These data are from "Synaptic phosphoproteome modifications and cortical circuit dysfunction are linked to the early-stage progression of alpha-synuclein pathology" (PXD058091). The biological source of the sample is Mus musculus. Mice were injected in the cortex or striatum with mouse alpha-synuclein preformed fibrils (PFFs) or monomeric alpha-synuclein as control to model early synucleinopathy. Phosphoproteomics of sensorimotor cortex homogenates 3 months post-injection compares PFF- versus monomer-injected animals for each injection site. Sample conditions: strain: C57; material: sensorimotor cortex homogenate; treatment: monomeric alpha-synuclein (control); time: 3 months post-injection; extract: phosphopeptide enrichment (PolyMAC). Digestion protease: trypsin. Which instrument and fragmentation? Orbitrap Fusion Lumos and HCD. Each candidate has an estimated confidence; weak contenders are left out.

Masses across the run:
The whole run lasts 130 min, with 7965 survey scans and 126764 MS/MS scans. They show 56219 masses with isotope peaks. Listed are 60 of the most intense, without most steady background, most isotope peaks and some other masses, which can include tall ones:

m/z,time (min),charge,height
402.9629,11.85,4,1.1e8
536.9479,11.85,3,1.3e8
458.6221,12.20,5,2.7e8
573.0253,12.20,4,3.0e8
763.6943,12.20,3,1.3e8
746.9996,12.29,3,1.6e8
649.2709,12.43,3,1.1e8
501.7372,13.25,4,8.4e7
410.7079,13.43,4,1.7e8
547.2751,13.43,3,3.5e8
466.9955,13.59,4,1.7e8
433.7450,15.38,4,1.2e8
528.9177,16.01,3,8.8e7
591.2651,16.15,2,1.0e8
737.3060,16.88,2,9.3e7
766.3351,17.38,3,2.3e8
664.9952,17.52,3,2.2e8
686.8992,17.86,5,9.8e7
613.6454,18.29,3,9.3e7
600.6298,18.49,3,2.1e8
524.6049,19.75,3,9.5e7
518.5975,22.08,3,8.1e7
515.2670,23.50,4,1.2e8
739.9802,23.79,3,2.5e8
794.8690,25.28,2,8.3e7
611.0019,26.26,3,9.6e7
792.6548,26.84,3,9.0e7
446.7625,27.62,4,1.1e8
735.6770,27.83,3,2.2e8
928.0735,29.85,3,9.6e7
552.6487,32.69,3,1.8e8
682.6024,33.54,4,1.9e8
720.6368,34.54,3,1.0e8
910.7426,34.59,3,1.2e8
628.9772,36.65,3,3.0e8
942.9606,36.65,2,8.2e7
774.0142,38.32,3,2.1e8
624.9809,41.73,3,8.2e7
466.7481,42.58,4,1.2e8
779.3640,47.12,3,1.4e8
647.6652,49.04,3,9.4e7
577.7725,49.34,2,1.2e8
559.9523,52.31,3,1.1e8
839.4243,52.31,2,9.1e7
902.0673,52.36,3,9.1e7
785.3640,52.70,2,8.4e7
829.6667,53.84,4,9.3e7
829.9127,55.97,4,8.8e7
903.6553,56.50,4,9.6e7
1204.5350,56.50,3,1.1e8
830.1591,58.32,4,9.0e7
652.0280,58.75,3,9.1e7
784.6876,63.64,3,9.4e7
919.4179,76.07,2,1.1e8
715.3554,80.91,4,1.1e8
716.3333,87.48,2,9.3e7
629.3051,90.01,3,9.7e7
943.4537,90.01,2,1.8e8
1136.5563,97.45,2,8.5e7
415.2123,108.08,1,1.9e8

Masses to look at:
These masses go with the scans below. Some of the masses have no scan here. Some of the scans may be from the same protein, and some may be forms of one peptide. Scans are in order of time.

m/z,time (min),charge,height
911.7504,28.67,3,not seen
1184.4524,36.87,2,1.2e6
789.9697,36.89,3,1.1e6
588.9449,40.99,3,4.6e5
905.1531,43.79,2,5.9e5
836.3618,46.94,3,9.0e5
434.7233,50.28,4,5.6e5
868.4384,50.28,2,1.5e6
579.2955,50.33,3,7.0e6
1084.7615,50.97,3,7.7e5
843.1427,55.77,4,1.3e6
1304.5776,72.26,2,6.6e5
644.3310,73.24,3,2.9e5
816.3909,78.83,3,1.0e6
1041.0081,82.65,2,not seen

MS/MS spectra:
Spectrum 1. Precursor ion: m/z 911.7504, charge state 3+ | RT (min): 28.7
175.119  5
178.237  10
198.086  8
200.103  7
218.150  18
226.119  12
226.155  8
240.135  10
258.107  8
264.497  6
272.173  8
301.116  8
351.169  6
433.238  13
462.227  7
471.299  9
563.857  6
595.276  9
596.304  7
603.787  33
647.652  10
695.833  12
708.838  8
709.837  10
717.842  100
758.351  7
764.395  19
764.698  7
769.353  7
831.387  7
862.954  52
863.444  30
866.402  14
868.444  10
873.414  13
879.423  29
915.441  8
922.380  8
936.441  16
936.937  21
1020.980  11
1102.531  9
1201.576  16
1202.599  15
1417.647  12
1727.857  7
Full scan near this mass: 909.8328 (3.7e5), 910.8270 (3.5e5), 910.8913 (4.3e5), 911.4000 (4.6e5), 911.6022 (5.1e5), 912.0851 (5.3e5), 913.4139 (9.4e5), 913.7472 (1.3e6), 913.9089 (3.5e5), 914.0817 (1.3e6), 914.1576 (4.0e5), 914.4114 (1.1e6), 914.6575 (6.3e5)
Peptide call: TGEGHRREPADLDPEAAS(ph)PAYSQAK
Chance of being right: 0.90
Runners-up: none
Assigned peaks: {"int QA": 200.10, "y(2)": 218.15, "y(4)": 433.24, "b(8)^2": 462.23, "b(11)-NH3^2": 595.28, "y(5)": 596.30, "b(11)^2": 603.79, "b(13)-H2O^2": 708.84, "b(13)^2": 717.84, "y(7)": 764.40, "b(16)^2": 866.40, "b(18)-H3PO4^2": 936.44, "b(18)-H3PO4^2 M+1": 936.94, "y(12)-H3PO4": 1201.58, "b(13)-NH3": 1417.65}

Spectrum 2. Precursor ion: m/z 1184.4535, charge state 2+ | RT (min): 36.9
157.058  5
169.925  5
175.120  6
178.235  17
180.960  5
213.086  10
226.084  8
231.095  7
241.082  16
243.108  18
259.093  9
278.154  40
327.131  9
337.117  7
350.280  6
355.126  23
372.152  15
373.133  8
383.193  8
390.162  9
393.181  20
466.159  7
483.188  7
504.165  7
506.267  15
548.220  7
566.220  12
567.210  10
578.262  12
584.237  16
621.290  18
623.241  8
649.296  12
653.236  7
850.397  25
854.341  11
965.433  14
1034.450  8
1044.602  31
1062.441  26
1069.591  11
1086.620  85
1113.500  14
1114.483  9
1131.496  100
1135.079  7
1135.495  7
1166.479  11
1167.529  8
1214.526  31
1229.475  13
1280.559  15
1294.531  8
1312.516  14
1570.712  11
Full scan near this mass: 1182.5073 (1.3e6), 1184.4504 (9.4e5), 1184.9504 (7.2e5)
Peptide call: EENQTGPTTT(ph)PS(ph)DTQDLDMK
Chance of being right: 0.85
Runners-up: EENQTGPT(ph)TTPS(ph)DTQDLDMK (0.05)
Positional isomers that this scan does not fully resolve.
Assigned peaks, taking the likeliest candidate: {"a(2)": 231.10, "b(2)-H2O": 241.08, "int NQ": 243.11, "b(2)": 259.09, "y(2)": 278.15, "b(3)-H2O": 355.13, "int ENQ": 372.15, "b(3)": 373.13, "y(3)": 393.18, "b(4)-H2O": 483.19, "y(4)": 506.27, "b(5)-H2O": 584.24, "y(5)": 621.29, "y(7)": 850.40, "y(8)": 965.43, "y(9)-H3PO4": 1034.45, "y(10)-H3PO4": 1131.50, "y(10)": 1229.48, "y(11)-H3PO4": 1312.52}

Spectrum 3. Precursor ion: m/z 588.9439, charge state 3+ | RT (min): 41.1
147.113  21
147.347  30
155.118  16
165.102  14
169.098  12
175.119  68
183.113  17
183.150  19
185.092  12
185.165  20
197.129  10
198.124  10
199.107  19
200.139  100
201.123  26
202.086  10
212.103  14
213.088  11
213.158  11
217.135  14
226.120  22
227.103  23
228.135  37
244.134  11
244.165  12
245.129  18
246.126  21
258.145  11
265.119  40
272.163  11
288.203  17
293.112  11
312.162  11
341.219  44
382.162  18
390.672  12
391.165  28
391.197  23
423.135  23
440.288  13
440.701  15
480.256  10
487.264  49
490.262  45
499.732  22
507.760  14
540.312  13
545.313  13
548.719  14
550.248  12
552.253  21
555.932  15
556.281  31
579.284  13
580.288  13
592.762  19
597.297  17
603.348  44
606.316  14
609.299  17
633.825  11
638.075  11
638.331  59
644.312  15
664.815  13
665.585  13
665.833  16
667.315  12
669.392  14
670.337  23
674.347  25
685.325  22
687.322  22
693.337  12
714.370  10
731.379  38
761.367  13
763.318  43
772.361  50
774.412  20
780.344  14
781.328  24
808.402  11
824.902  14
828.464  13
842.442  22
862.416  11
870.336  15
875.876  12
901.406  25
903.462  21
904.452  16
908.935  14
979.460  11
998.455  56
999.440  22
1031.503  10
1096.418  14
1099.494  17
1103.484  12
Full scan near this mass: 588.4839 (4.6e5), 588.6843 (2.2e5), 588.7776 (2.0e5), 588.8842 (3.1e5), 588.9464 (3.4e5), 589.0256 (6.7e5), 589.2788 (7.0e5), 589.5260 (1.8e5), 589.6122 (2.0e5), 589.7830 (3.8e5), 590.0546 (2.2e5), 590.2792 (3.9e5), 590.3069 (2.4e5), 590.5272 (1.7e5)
Peptide call: NILVQTPESES(ph)PQSR
Chance of being right: 0.90
Runners-up: NILVQTPES(ph)ESPQSR (0.05)
Positional isomers that this scan does not fully resolve.
Assigned peaks, taking the likeliest candidate: {"y(1)": 175.12, "a(2)": 200.14, "b(2)": 228.14, "y(4)^2": 244.13, "b(3)": 341.22, "b(4)": 440.29, "y(4)": 487.26, "y(9)-H3PO4^2": 499.73, "y(9)^2": 548.72, "precursor-H3PO4^3": 556.28, "b(6)": 669.39, "y(6)-H3PO4": 685.33, "y(7)-H3PO4": 772.36, "y(7)": 870.34, "y(8)-H3PO4": 901.41, "y(9)-H3PO4": 998.46, "y(10)-H3PO4": 1099.49}
Likely also present: FC(cam)DPGKEYRPC(cam)DPQLVSER/4 at m/z 589.03, with y(3) 391.20, b(3) 423.14, y(4) 490.26, y(5) 603.35

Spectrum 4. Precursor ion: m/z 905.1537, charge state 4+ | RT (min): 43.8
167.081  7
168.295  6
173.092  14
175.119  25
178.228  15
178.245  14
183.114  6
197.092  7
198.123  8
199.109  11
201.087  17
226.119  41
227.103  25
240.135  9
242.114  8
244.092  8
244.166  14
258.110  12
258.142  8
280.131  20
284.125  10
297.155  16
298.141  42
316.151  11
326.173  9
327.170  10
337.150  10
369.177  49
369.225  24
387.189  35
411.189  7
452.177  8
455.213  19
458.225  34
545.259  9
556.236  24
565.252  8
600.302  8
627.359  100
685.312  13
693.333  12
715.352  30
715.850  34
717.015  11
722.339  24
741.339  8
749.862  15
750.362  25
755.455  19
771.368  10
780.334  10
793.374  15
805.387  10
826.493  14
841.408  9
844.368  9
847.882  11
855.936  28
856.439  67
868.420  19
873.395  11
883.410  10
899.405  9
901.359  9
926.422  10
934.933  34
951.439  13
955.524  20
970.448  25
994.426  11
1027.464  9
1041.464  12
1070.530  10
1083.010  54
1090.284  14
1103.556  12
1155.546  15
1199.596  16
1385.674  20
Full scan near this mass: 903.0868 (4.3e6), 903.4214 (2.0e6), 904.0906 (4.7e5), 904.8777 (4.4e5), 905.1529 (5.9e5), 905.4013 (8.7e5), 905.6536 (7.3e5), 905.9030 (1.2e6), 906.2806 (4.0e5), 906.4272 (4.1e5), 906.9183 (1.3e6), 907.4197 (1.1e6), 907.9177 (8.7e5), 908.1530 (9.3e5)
Peptide call: (ac)-ATTAASS(ph)ASEPEVEPQAGPEAEGEEDEAKPAGVQR
Chance of being right: 0.55
Runners-up: (ac)-ATTAASSAS(ph)EPEVEPQAGPEAEGEEDEAKPAGVQR (0.40)
Positional isomers that this scan does not fully resolve.
Assigned peaks, taking the likeliest candidate: {"int TA": 173.09, "y(1)": 175.12, "b(2)-H2O": 197.09, "int PQ-CO": 198.12, "int EP-CO": 199.11, "int EA": 201.09, "int PQ": 226.12, "int EP": 227.10, "int AEG": 258.11, "int GPE": 284.13, "int PQA": 297.16, "b(3)-H2O": 298.14, "b(3)": 316.15, "int PEV": 326.17, "b(4)-H2O": 369.18, "b(4)": 387.19, "int EPEV": 455.21, "b(5)": 458.23, "b(6)": 545.26, "y(11)^2": 600.30, "y(6)": 627.36, "b(8)-H3PO4": 685.31, "y(13)^2": 693.33, "y(21)^3": 722.34, "y(7)": 755.46, "y(15)^2": 793.37, "y(8)": 826.49, "y(24)^3": 841.41, "y(18)-NH3^2": 926.42, "y(18)^2": 934.93, "y(9)": 955.52, "y(19)^2": 970.45, "y(21)^2": 1083.01, "y(11)": 1199.60, "y(13)": 1385.67}

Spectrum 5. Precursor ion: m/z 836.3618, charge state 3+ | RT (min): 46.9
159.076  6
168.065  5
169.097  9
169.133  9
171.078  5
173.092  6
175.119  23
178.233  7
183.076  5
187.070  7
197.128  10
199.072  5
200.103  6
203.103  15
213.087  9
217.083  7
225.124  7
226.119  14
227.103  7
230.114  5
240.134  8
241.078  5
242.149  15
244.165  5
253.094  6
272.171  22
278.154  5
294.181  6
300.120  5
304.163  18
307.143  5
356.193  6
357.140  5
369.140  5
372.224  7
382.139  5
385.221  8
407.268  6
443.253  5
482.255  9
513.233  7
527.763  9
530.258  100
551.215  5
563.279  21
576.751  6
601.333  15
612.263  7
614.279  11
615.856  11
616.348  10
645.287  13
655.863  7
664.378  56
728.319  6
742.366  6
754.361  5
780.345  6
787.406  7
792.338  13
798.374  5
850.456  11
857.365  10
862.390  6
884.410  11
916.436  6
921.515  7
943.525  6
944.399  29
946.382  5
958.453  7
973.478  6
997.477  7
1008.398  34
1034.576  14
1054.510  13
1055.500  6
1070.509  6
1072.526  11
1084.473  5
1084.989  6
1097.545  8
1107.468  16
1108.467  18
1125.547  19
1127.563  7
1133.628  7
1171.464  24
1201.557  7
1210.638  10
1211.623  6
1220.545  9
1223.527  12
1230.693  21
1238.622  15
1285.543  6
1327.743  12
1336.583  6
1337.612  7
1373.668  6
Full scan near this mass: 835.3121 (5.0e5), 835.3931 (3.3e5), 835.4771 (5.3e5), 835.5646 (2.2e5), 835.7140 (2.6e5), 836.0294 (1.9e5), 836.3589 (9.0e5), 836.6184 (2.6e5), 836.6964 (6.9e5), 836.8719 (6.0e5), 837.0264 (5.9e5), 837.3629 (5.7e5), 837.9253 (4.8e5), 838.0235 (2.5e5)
Peptide call: LQNLRAS(ph)C(cam)EALYSEM(ox)DPEER
Chance of being right: 0.99
Runners-up: none
Assigned peaks: {"y(1)": 175.12, "b(2)-NH3": 225.12, "b(2)": 242.15, "y(2)": 304.16, "b(3)": 356.19, "y(4)-NH3": 513.23, "b(9)-H3PO4^2": 527.76, "y(4)": 530.26, "b(10)-H3PO4^2": 563.28, "b(9)^2": 576.75, "b(10)^2": 612.26, "y(5)": 645.29, "y(6)-CH4SO": 728.32, "y(7)-CH4SO": 857.37, "y(8)-CH4SO": 944.40, "y(8)": 1008.40, "b(9)-H3PO4": 1054.51, "y(18)-H3PO4^2": 1084.47, "y(9)-CH4SO": 1107.47, "y(9)-CH4SO M+1": 1108.47, "b(10)-H3PO4": 1125.55, "y(9)": 1171.46, "y(10)-CH4SO": 1220.55, "b(10)": 1223.53, "b(11)-H3PO4": 1238.62}

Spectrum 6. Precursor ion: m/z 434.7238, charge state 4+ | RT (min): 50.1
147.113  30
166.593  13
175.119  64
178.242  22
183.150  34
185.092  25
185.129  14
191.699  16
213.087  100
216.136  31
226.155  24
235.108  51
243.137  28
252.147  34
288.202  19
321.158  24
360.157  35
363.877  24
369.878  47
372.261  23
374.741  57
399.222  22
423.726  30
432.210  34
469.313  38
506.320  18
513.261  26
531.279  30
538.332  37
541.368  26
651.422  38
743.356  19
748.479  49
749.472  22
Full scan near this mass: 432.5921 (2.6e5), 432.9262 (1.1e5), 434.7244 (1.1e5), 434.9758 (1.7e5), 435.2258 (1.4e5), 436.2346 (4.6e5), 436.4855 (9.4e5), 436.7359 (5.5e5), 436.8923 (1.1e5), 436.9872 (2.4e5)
Peptide call: SKESVPDFPLS(ph)PPKK
Chance of being right: 0.99
Runners-up: none
Assigned peaks: {"y(1)": 147.11, "int PD-CO": 185.09, "int PD": 213.09, "b(2)": 216.14, "int PK": 226.16, "int PDF": 360.16, "y(3)": 372.26, "y(7)-H3PO4^2": 374.74, "y(7)^2": 423.73, "b(4)": 432.21, "y(4)": 469.31, "b(5)-H2O": 513.26, "b(5)": 531.28, "y(5)-H3PO4": 538.33, "y(6)-H3PO4": 651.42, "b(7)": 743.36, "y(7)-H3PO4": 748.48}

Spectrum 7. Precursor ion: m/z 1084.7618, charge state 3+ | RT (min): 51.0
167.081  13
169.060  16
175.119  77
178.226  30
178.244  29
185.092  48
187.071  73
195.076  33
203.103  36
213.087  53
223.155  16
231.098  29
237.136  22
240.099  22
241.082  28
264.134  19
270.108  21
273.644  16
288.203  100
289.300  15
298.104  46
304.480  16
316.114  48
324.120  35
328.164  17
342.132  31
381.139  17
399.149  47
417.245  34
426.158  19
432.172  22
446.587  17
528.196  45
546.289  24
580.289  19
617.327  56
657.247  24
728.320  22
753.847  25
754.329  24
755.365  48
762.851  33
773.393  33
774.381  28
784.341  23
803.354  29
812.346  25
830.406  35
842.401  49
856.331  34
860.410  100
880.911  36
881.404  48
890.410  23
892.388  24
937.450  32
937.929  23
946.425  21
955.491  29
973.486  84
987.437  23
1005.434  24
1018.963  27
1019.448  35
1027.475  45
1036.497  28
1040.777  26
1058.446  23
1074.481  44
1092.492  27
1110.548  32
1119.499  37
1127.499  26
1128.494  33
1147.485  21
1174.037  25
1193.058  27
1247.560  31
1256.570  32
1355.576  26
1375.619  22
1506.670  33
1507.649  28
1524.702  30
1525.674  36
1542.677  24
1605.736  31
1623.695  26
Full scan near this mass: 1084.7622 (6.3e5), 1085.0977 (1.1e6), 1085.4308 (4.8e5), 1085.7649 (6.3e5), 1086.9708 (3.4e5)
Peptide call: ETEGEEQAQY(ph)MHVGSC(cam)QHLSS(ph)SAEELR
Chance of being right: 0.30
Runners-up: ETEGEEQAQY(ph)MHVGSC(cam)QHLSSS(ph)AEELR (0.20); ETEGEEQAQYMHVGS(ph)C(cam)QHLSS(ph)SAEELR (0.10); ETEGEEQAQY(ph)MHVGSC(cam)QHLS(ph)SSAEELR (0.10)
Positional isomers that this scan does not fully resolve.
Assigned peaks, taking the likeliest candidate: {"y(1)": 175.12, "a(2)": 203.10, "b(2)-H2O": 213.09, "b(2)": 231.10, "y(4)^2": 273.64, "y(2)": 288.20, "int EGE-H2O": 298.10, "int EGE": 316.11, "int QAQ": 328.16, "b(3)-H2O": 342.13, "b(4)-H2O": 399.15, "y(3)": 417.25, "int C(cam)QH": 426.16, "b(5)-H2O": 528.20, "y(4)": 546.29, "y(5)": 617.33, "b(8)-H2O": 856.33, "y(8)-H3PO4": 860.41, "y(9)-H3PO4": 973.49, "y(10)-H3PO4": 1110.55}

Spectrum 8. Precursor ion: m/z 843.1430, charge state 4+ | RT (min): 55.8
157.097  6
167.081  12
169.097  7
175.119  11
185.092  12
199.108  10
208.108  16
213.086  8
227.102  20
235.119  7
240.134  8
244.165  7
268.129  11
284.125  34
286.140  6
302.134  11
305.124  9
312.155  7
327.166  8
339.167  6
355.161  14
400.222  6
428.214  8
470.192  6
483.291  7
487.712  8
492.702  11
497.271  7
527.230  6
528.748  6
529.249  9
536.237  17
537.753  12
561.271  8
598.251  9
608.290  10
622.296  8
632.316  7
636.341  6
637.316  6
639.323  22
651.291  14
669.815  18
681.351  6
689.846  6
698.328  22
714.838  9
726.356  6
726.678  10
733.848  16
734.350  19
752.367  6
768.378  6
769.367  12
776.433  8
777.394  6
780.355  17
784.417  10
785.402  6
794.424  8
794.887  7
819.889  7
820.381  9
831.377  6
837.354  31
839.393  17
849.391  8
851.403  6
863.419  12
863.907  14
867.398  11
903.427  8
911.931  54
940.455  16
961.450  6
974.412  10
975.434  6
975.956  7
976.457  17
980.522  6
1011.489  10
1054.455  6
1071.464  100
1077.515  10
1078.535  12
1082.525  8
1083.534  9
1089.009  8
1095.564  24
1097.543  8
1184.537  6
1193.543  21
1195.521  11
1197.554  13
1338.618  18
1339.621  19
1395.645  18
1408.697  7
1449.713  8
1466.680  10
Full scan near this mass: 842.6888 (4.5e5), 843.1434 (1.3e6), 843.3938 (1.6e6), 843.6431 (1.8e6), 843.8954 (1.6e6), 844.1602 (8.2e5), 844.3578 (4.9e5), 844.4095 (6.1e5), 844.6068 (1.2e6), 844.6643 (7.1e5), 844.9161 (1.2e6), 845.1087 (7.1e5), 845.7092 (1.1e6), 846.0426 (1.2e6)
Peptide call: S(ph)LEKGPSLSVDPEGAPSTAAGPGLPHGEGSTAC(cam)R
Chance of being right: 0.80
Runners-up: SLEKGPS(ph)LSVDPEGAPSTAAGPGLPHGEGSTAC(cam)R (0.15); SLEKGPSLS(ph)VDPEGAPSTAAGPGLPHGEGSTAC(cam)R (0.05)
Positional isomers that this scan does not fully resolve.
Assigned peaks, taking the likeliest candidate: {"int PS-CO": 157.10, "int PS-H2O": 167.08, "int AP": 169.10, "y(1)": 175.12, "int PS": 185.09, "int PE-CO": 199.11, "int DP": 213.09, "int PE": 227.10, "int PH": 235.12, "int PST-H2O": 268.13, "int PEG": 284.13, "int PST": 286.14, "int SVD": 302.13, "b(3)-H3PO4": 312.16, "int PEGA": 355.16, "int PSTAA": 428.21, "y(9)^2": 487.71, "b(5)-H3PO4": 497.27, "y(10)-H2O^2": 527.23, "y(10)^2": 536.24, "y(19)^3": 608.29, "y(6)": 651.29, "y(13)^2": 669.82, "b(7)-H3PO4": 681.35, "b(14)-H3PO4^2": 689.85, "y(14)^2": 698.33, "y(15)^2": 733.85, "y(15)^2 M+1": 734.35, "y(16)^2": 769.37, "y(17)^2": 819.89, "y(8)": 837.35, "y(18)^2": 863.42, "y(19)-NH3^2": 903.43, "y(19)^2": 911.93, "b(9)-H2O": 961.45, "y(9)": 974.41, "y(21)^2": 975.96, "y(10)-NH3": 1054.46, "y(10)": 1071.46, "b(10)": 1078.54, "y(23)^2": 1089.01, "b(11)-H3PO4": 1095.56, "y(11)": 1184.54, "b(11)": 1193.54, "y(13)": 1338.62, "y(28)^2": 1339.62, "y(14)": 1395.65, "b(15)-H3PO4": 1449.71, "y(15)": 1466.68}

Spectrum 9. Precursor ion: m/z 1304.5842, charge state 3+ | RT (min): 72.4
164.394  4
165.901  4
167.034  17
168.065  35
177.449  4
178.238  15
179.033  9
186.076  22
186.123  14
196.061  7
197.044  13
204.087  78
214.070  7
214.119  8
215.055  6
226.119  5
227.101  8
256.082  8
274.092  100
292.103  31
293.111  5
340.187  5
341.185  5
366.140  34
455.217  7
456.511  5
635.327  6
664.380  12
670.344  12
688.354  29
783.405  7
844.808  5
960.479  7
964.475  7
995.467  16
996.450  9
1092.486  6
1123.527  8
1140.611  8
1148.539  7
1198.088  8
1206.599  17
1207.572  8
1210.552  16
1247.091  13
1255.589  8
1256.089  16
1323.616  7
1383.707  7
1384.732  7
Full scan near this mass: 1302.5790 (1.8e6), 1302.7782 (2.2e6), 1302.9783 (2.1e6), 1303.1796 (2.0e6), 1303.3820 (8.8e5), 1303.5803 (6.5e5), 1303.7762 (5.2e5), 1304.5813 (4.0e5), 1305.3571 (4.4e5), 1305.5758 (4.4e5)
Peptide call: NVTESSSFSGGDNPHVLYS(ph)PEFRISGAPDKYESEK as its M+1 isotope
Chance of being right: 0.15
Runners-up: NVTESSSFSGGDN(deam)PHVLY(ph)SPEFRISGAPDKYESEK (0.10); NVTESSSFSGGDNPHVLY(ph)SPEFRISGAPDKYESEK as its M+1 isotope (0.05); NVTES(ph)SSFSGGDNPHVLYSPEFRISGAPDKYESEK as its M+1 isotope (0.05)
Assigned peaks, taking the likeliest candidate: {"a(2)": 186.12, "b(2)": 214.12, "y(8)": 995.47, "y(10)": 1123.53, "y(19)^2": 1148.54, "y(20)^2": 1198.09, "y(11)": 1210.55}

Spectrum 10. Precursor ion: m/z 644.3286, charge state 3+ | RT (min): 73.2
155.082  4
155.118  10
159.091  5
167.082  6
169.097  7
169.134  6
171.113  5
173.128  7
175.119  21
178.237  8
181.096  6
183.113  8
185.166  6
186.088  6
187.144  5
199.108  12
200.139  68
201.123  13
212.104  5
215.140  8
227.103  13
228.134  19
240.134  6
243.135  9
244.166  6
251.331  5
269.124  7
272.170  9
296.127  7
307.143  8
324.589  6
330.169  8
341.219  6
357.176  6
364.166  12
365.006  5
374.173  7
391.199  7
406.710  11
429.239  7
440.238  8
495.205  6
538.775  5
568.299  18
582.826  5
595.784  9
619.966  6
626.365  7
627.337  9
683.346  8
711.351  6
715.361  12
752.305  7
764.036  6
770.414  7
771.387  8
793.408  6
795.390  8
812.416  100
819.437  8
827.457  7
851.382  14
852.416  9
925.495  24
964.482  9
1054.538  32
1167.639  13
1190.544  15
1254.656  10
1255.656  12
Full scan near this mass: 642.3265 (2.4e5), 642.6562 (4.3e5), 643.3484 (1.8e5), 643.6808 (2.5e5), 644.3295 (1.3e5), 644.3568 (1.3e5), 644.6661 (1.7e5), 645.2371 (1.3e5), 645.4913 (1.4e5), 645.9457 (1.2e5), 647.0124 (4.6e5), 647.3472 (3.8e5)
Peptide call: NLYGTQSLELPFQGAHR
Chance of being right: 0.90
Runners-up: none
Assigned peaks: {"int SL-CO": 173.13, "y(1)": 175.12, "int SL-H2O": 183.11, "int QG": 186.09, "a(2)": 200.14, "int SL": 201.12, "int LE-CO": 215.14, "b(2)": 228.13, "int LE": 243.14, "b(3)-NH3": 374.17, "b(3)": 391.20, "y(7)^2": 406.71, "y(4)": 440.24, "y(5)": 568.30, "y(12)-NH3^2": 683.35, "y(6)": 715.36, "y(7)-NH3": 795.39, "y(7)": 812.42, "y(15)^2": 852.42, "y(8)": 925.50, "y(9)": 1054.54, "y(10)": 1167.64, "y(11)": 1254.66, "y(11) M+1": 1255.66}

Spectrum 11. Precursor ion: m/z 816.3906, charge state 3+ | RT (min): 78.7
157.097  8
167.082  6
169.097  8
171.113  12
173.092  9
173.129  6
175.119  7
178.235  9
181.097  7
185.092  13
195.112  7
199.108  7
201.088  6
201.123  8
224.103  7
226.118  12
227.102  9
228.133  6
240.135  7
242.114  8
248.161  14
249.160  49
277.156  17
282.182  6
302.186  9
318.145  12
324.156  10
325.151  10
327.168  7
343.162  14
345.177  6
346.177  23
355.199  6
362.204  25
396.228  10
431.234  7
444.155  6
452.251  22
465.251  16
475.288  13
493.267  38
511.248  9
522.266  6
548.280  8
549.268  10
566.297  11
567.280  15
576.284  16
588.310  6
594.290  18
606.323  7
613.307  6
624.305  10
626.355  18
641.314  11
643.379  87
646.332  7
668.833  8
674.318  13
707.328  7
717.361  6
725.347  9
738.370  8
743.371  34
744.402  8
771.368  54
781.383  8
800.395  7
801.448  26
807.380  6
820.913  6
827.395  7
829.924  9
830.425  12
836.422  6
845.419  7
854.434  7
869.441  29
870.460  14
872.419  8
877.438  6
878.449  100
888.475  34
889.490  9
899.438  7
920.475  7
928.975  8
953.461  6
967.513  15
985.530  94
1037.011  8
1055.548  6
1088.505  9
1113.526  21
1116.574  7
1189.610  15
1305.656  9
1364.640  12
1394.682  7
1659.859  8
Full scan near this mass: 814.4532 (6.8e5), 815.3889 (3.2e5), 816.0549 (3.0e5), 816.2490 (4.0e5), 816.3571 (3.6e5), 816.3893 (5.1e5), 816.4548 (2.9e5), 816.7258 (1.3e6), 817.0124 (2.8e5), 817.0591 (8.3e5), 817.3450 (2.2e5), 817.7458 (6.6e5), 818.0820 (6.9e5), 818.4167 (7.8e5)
Peptide call: YLS(ph)FTPPEKDGFPSGTPALNTK
Chance of being right: 0.98
Runners-up: none
Assigned peaks: {"int PS-CO": 157.10, "int PS-H2O": 167.08, "int PA": 169.10, "int TP-CO": 171.11, "y(3)-NH3^2": 173.09, "int TP-H2O": 181.10, "int PS": 185.09, "int PP": 195.11, "int TP": 199.11, "int PSG-H2O": 224.10, "int PE": 227.10, "int LN": 228.13, "int PSG": 242.11, "y(2)": 248.16, "a(2)": 249.16, "b(2)": 277.16, "int PAL": 282.18, "int PPE": 324.16, "int GTPA": 327.17, "int PSGT": 343.16, "y(3)-NH3": 345.18, "b(3)-H3PO4": 346.18, "int PEK": 355.20, "y(3)": 362.20, "int PALN": 396.23, "b(3)": 444.16, "int PPEK": 452.25, "y(4)": 475.29, "y(10)^2": 493.27, "int PSGTPA": 511.25, "int PPEKD": 567.28, "b(5)-H3PO4": 594.29, "y(6)-NH3": 626.36, "y(6)": 643.38, "int PEKDGF": 674.32, "y(8)": 801.45, "y(16)-H2O^2": 820.91, "y(16)^2": 829.92, "y(16)^2 M+1": 830.43, "y(17)-H2O^2": 869.44, "y(17)^2": 878.45, "y(9)": 888.48, "y(18)^2": 928.98, "y(10)-H2O": 967.51, "y(10)": 985.53, "y(20)-H3PO4^2": 1037.01}

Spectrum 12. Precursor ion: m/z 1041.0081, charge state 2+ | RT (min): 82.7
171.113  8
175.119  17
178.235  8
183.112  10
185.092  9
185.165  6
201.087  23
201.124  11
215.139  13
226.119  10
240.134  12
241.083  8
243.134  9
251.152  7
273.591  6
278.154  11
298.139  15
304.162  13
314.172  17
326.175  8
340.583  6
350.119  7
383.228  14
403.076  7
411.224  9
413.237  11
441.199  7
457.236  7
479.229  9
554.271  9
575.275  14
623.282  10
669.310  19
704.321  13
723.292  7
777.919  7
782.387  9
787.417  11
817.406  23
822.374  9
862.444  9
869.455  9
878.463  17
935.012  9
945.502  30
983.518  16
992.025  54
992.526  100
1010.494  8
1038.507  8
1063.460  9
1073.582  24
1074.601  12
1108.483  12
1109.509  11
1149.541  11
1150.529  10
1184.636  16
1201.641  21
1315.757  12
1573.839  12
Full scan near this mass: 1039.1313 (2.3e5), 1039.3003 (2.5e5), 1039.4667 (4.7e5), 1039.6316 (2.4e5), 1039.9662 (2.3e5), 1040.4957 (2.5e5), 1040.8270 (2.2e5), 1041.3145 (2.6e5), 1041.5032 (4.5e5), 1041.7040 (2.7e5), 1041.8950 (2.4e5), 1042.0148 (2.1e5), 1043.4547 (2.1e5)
Peptide call: DLS(ph)LEEIQKKLEAAEER
Chance of being right: 0.90
Runners-up: none
Assigned peaks: {"y(1)": 175.12, "a(2)": 201.12, "b(3)-H3PO4": 298.14, "y(2)": 304.16, "int LEA": 314.17, "b(4)-H3PO4": 411.22, "y(5)": 575.28, "b(6)-H3PO4": 669.31, "y(6)": 704.32, "y(13)-H2O^2": 777.92, "b(7)-H3PO4": 782.39, "y(7)": 817.41, "y(8)": 945.50, "precursor-H3PO4^2": 992.03, "precursor-H3PO4^2 M+1": 992.53, "y(10)-NH3": 1184.64, "y(10)": 1201.64}

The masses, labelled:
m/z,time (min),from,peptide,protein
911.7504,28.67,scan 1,TGEGHRREPADLDPEAAS(ph)PAYSQAK,Myo18a
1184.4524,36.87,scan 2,EENQTGPTTT(ph)PS(ph)DTQDLDMK (site uncertain),Palm
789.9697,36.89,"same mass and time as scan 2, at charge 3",EENQTGPTTT(ph)PS(ph)DTQDLDMK (site uncertain),Palm
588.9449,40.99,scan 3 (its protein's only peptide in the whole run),NILVQTPESES(ph)PQSR (site uncertain),Trim9 (rests on one peptide)
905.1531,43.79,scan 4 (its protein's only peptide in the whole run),(ac)-ATTAASS(ph)ASEPEVEPQAGPEAEGEEDEAKPAGVQR (site uncertain),Sart3 (rests on one peptide)
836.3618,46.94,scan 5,LQNLRAS(ph)C(cam)EALYSEM(ox)DPEER,Cacna1b
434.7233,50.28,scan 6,SKESVPDFPLS(ph)PPKK,Stmn1
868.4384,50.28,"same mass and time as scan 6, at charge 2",SKESVPDFPLS(ph)PPKK,Stmn1
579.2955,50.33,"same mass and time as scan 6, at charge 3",SKESVPDFPLS(ph)PPKK,Stmn1
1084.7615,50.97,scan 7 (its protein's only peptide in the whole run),ETEGEEQAQY(ph)MHVGSC(cam)QHLSS(ph)SAEELR (only a guess),"Kcna3, if the peptide is right (rests on one peptide)"
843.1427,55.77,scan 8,S(ph)LEKGPSLSVDPEGAPSTAAGPGLPHGEGSTAC(cam)R (site uncertain),Cacna1b
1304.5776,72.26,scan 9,NVTESSSFSGGDNPHVLYS(ph)PEFRISGAPDKYESEK as its M+1 isotope (only a guess),"Mag, if the peptide is right"
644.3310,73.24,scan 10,NLYGTQSLELPFQGAHR,Mag
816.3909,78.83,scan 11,YLS(ph)FTPPEKDGFPSGTPALNTK,Pak2
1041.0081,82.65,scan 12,DLS(ph)LEEIQKKLEAAEER,Stmn1 (or a close relative)

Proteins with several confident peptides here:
- Scans 5 and 8: 2 peptides of Voltage-dependent N-type calcium channel subunit alpha-1B (Cacna1b, O55017). These scans cover residues 777-796 and 2056-2089 of its 2327 residues.
- Scans 6 and 12: 2 peptides of Stathmin (Stmn1, P54227). These scans cover residues 28-42 and 44-60 of its 149 residues. 1 of the peptides could also come from a close relative.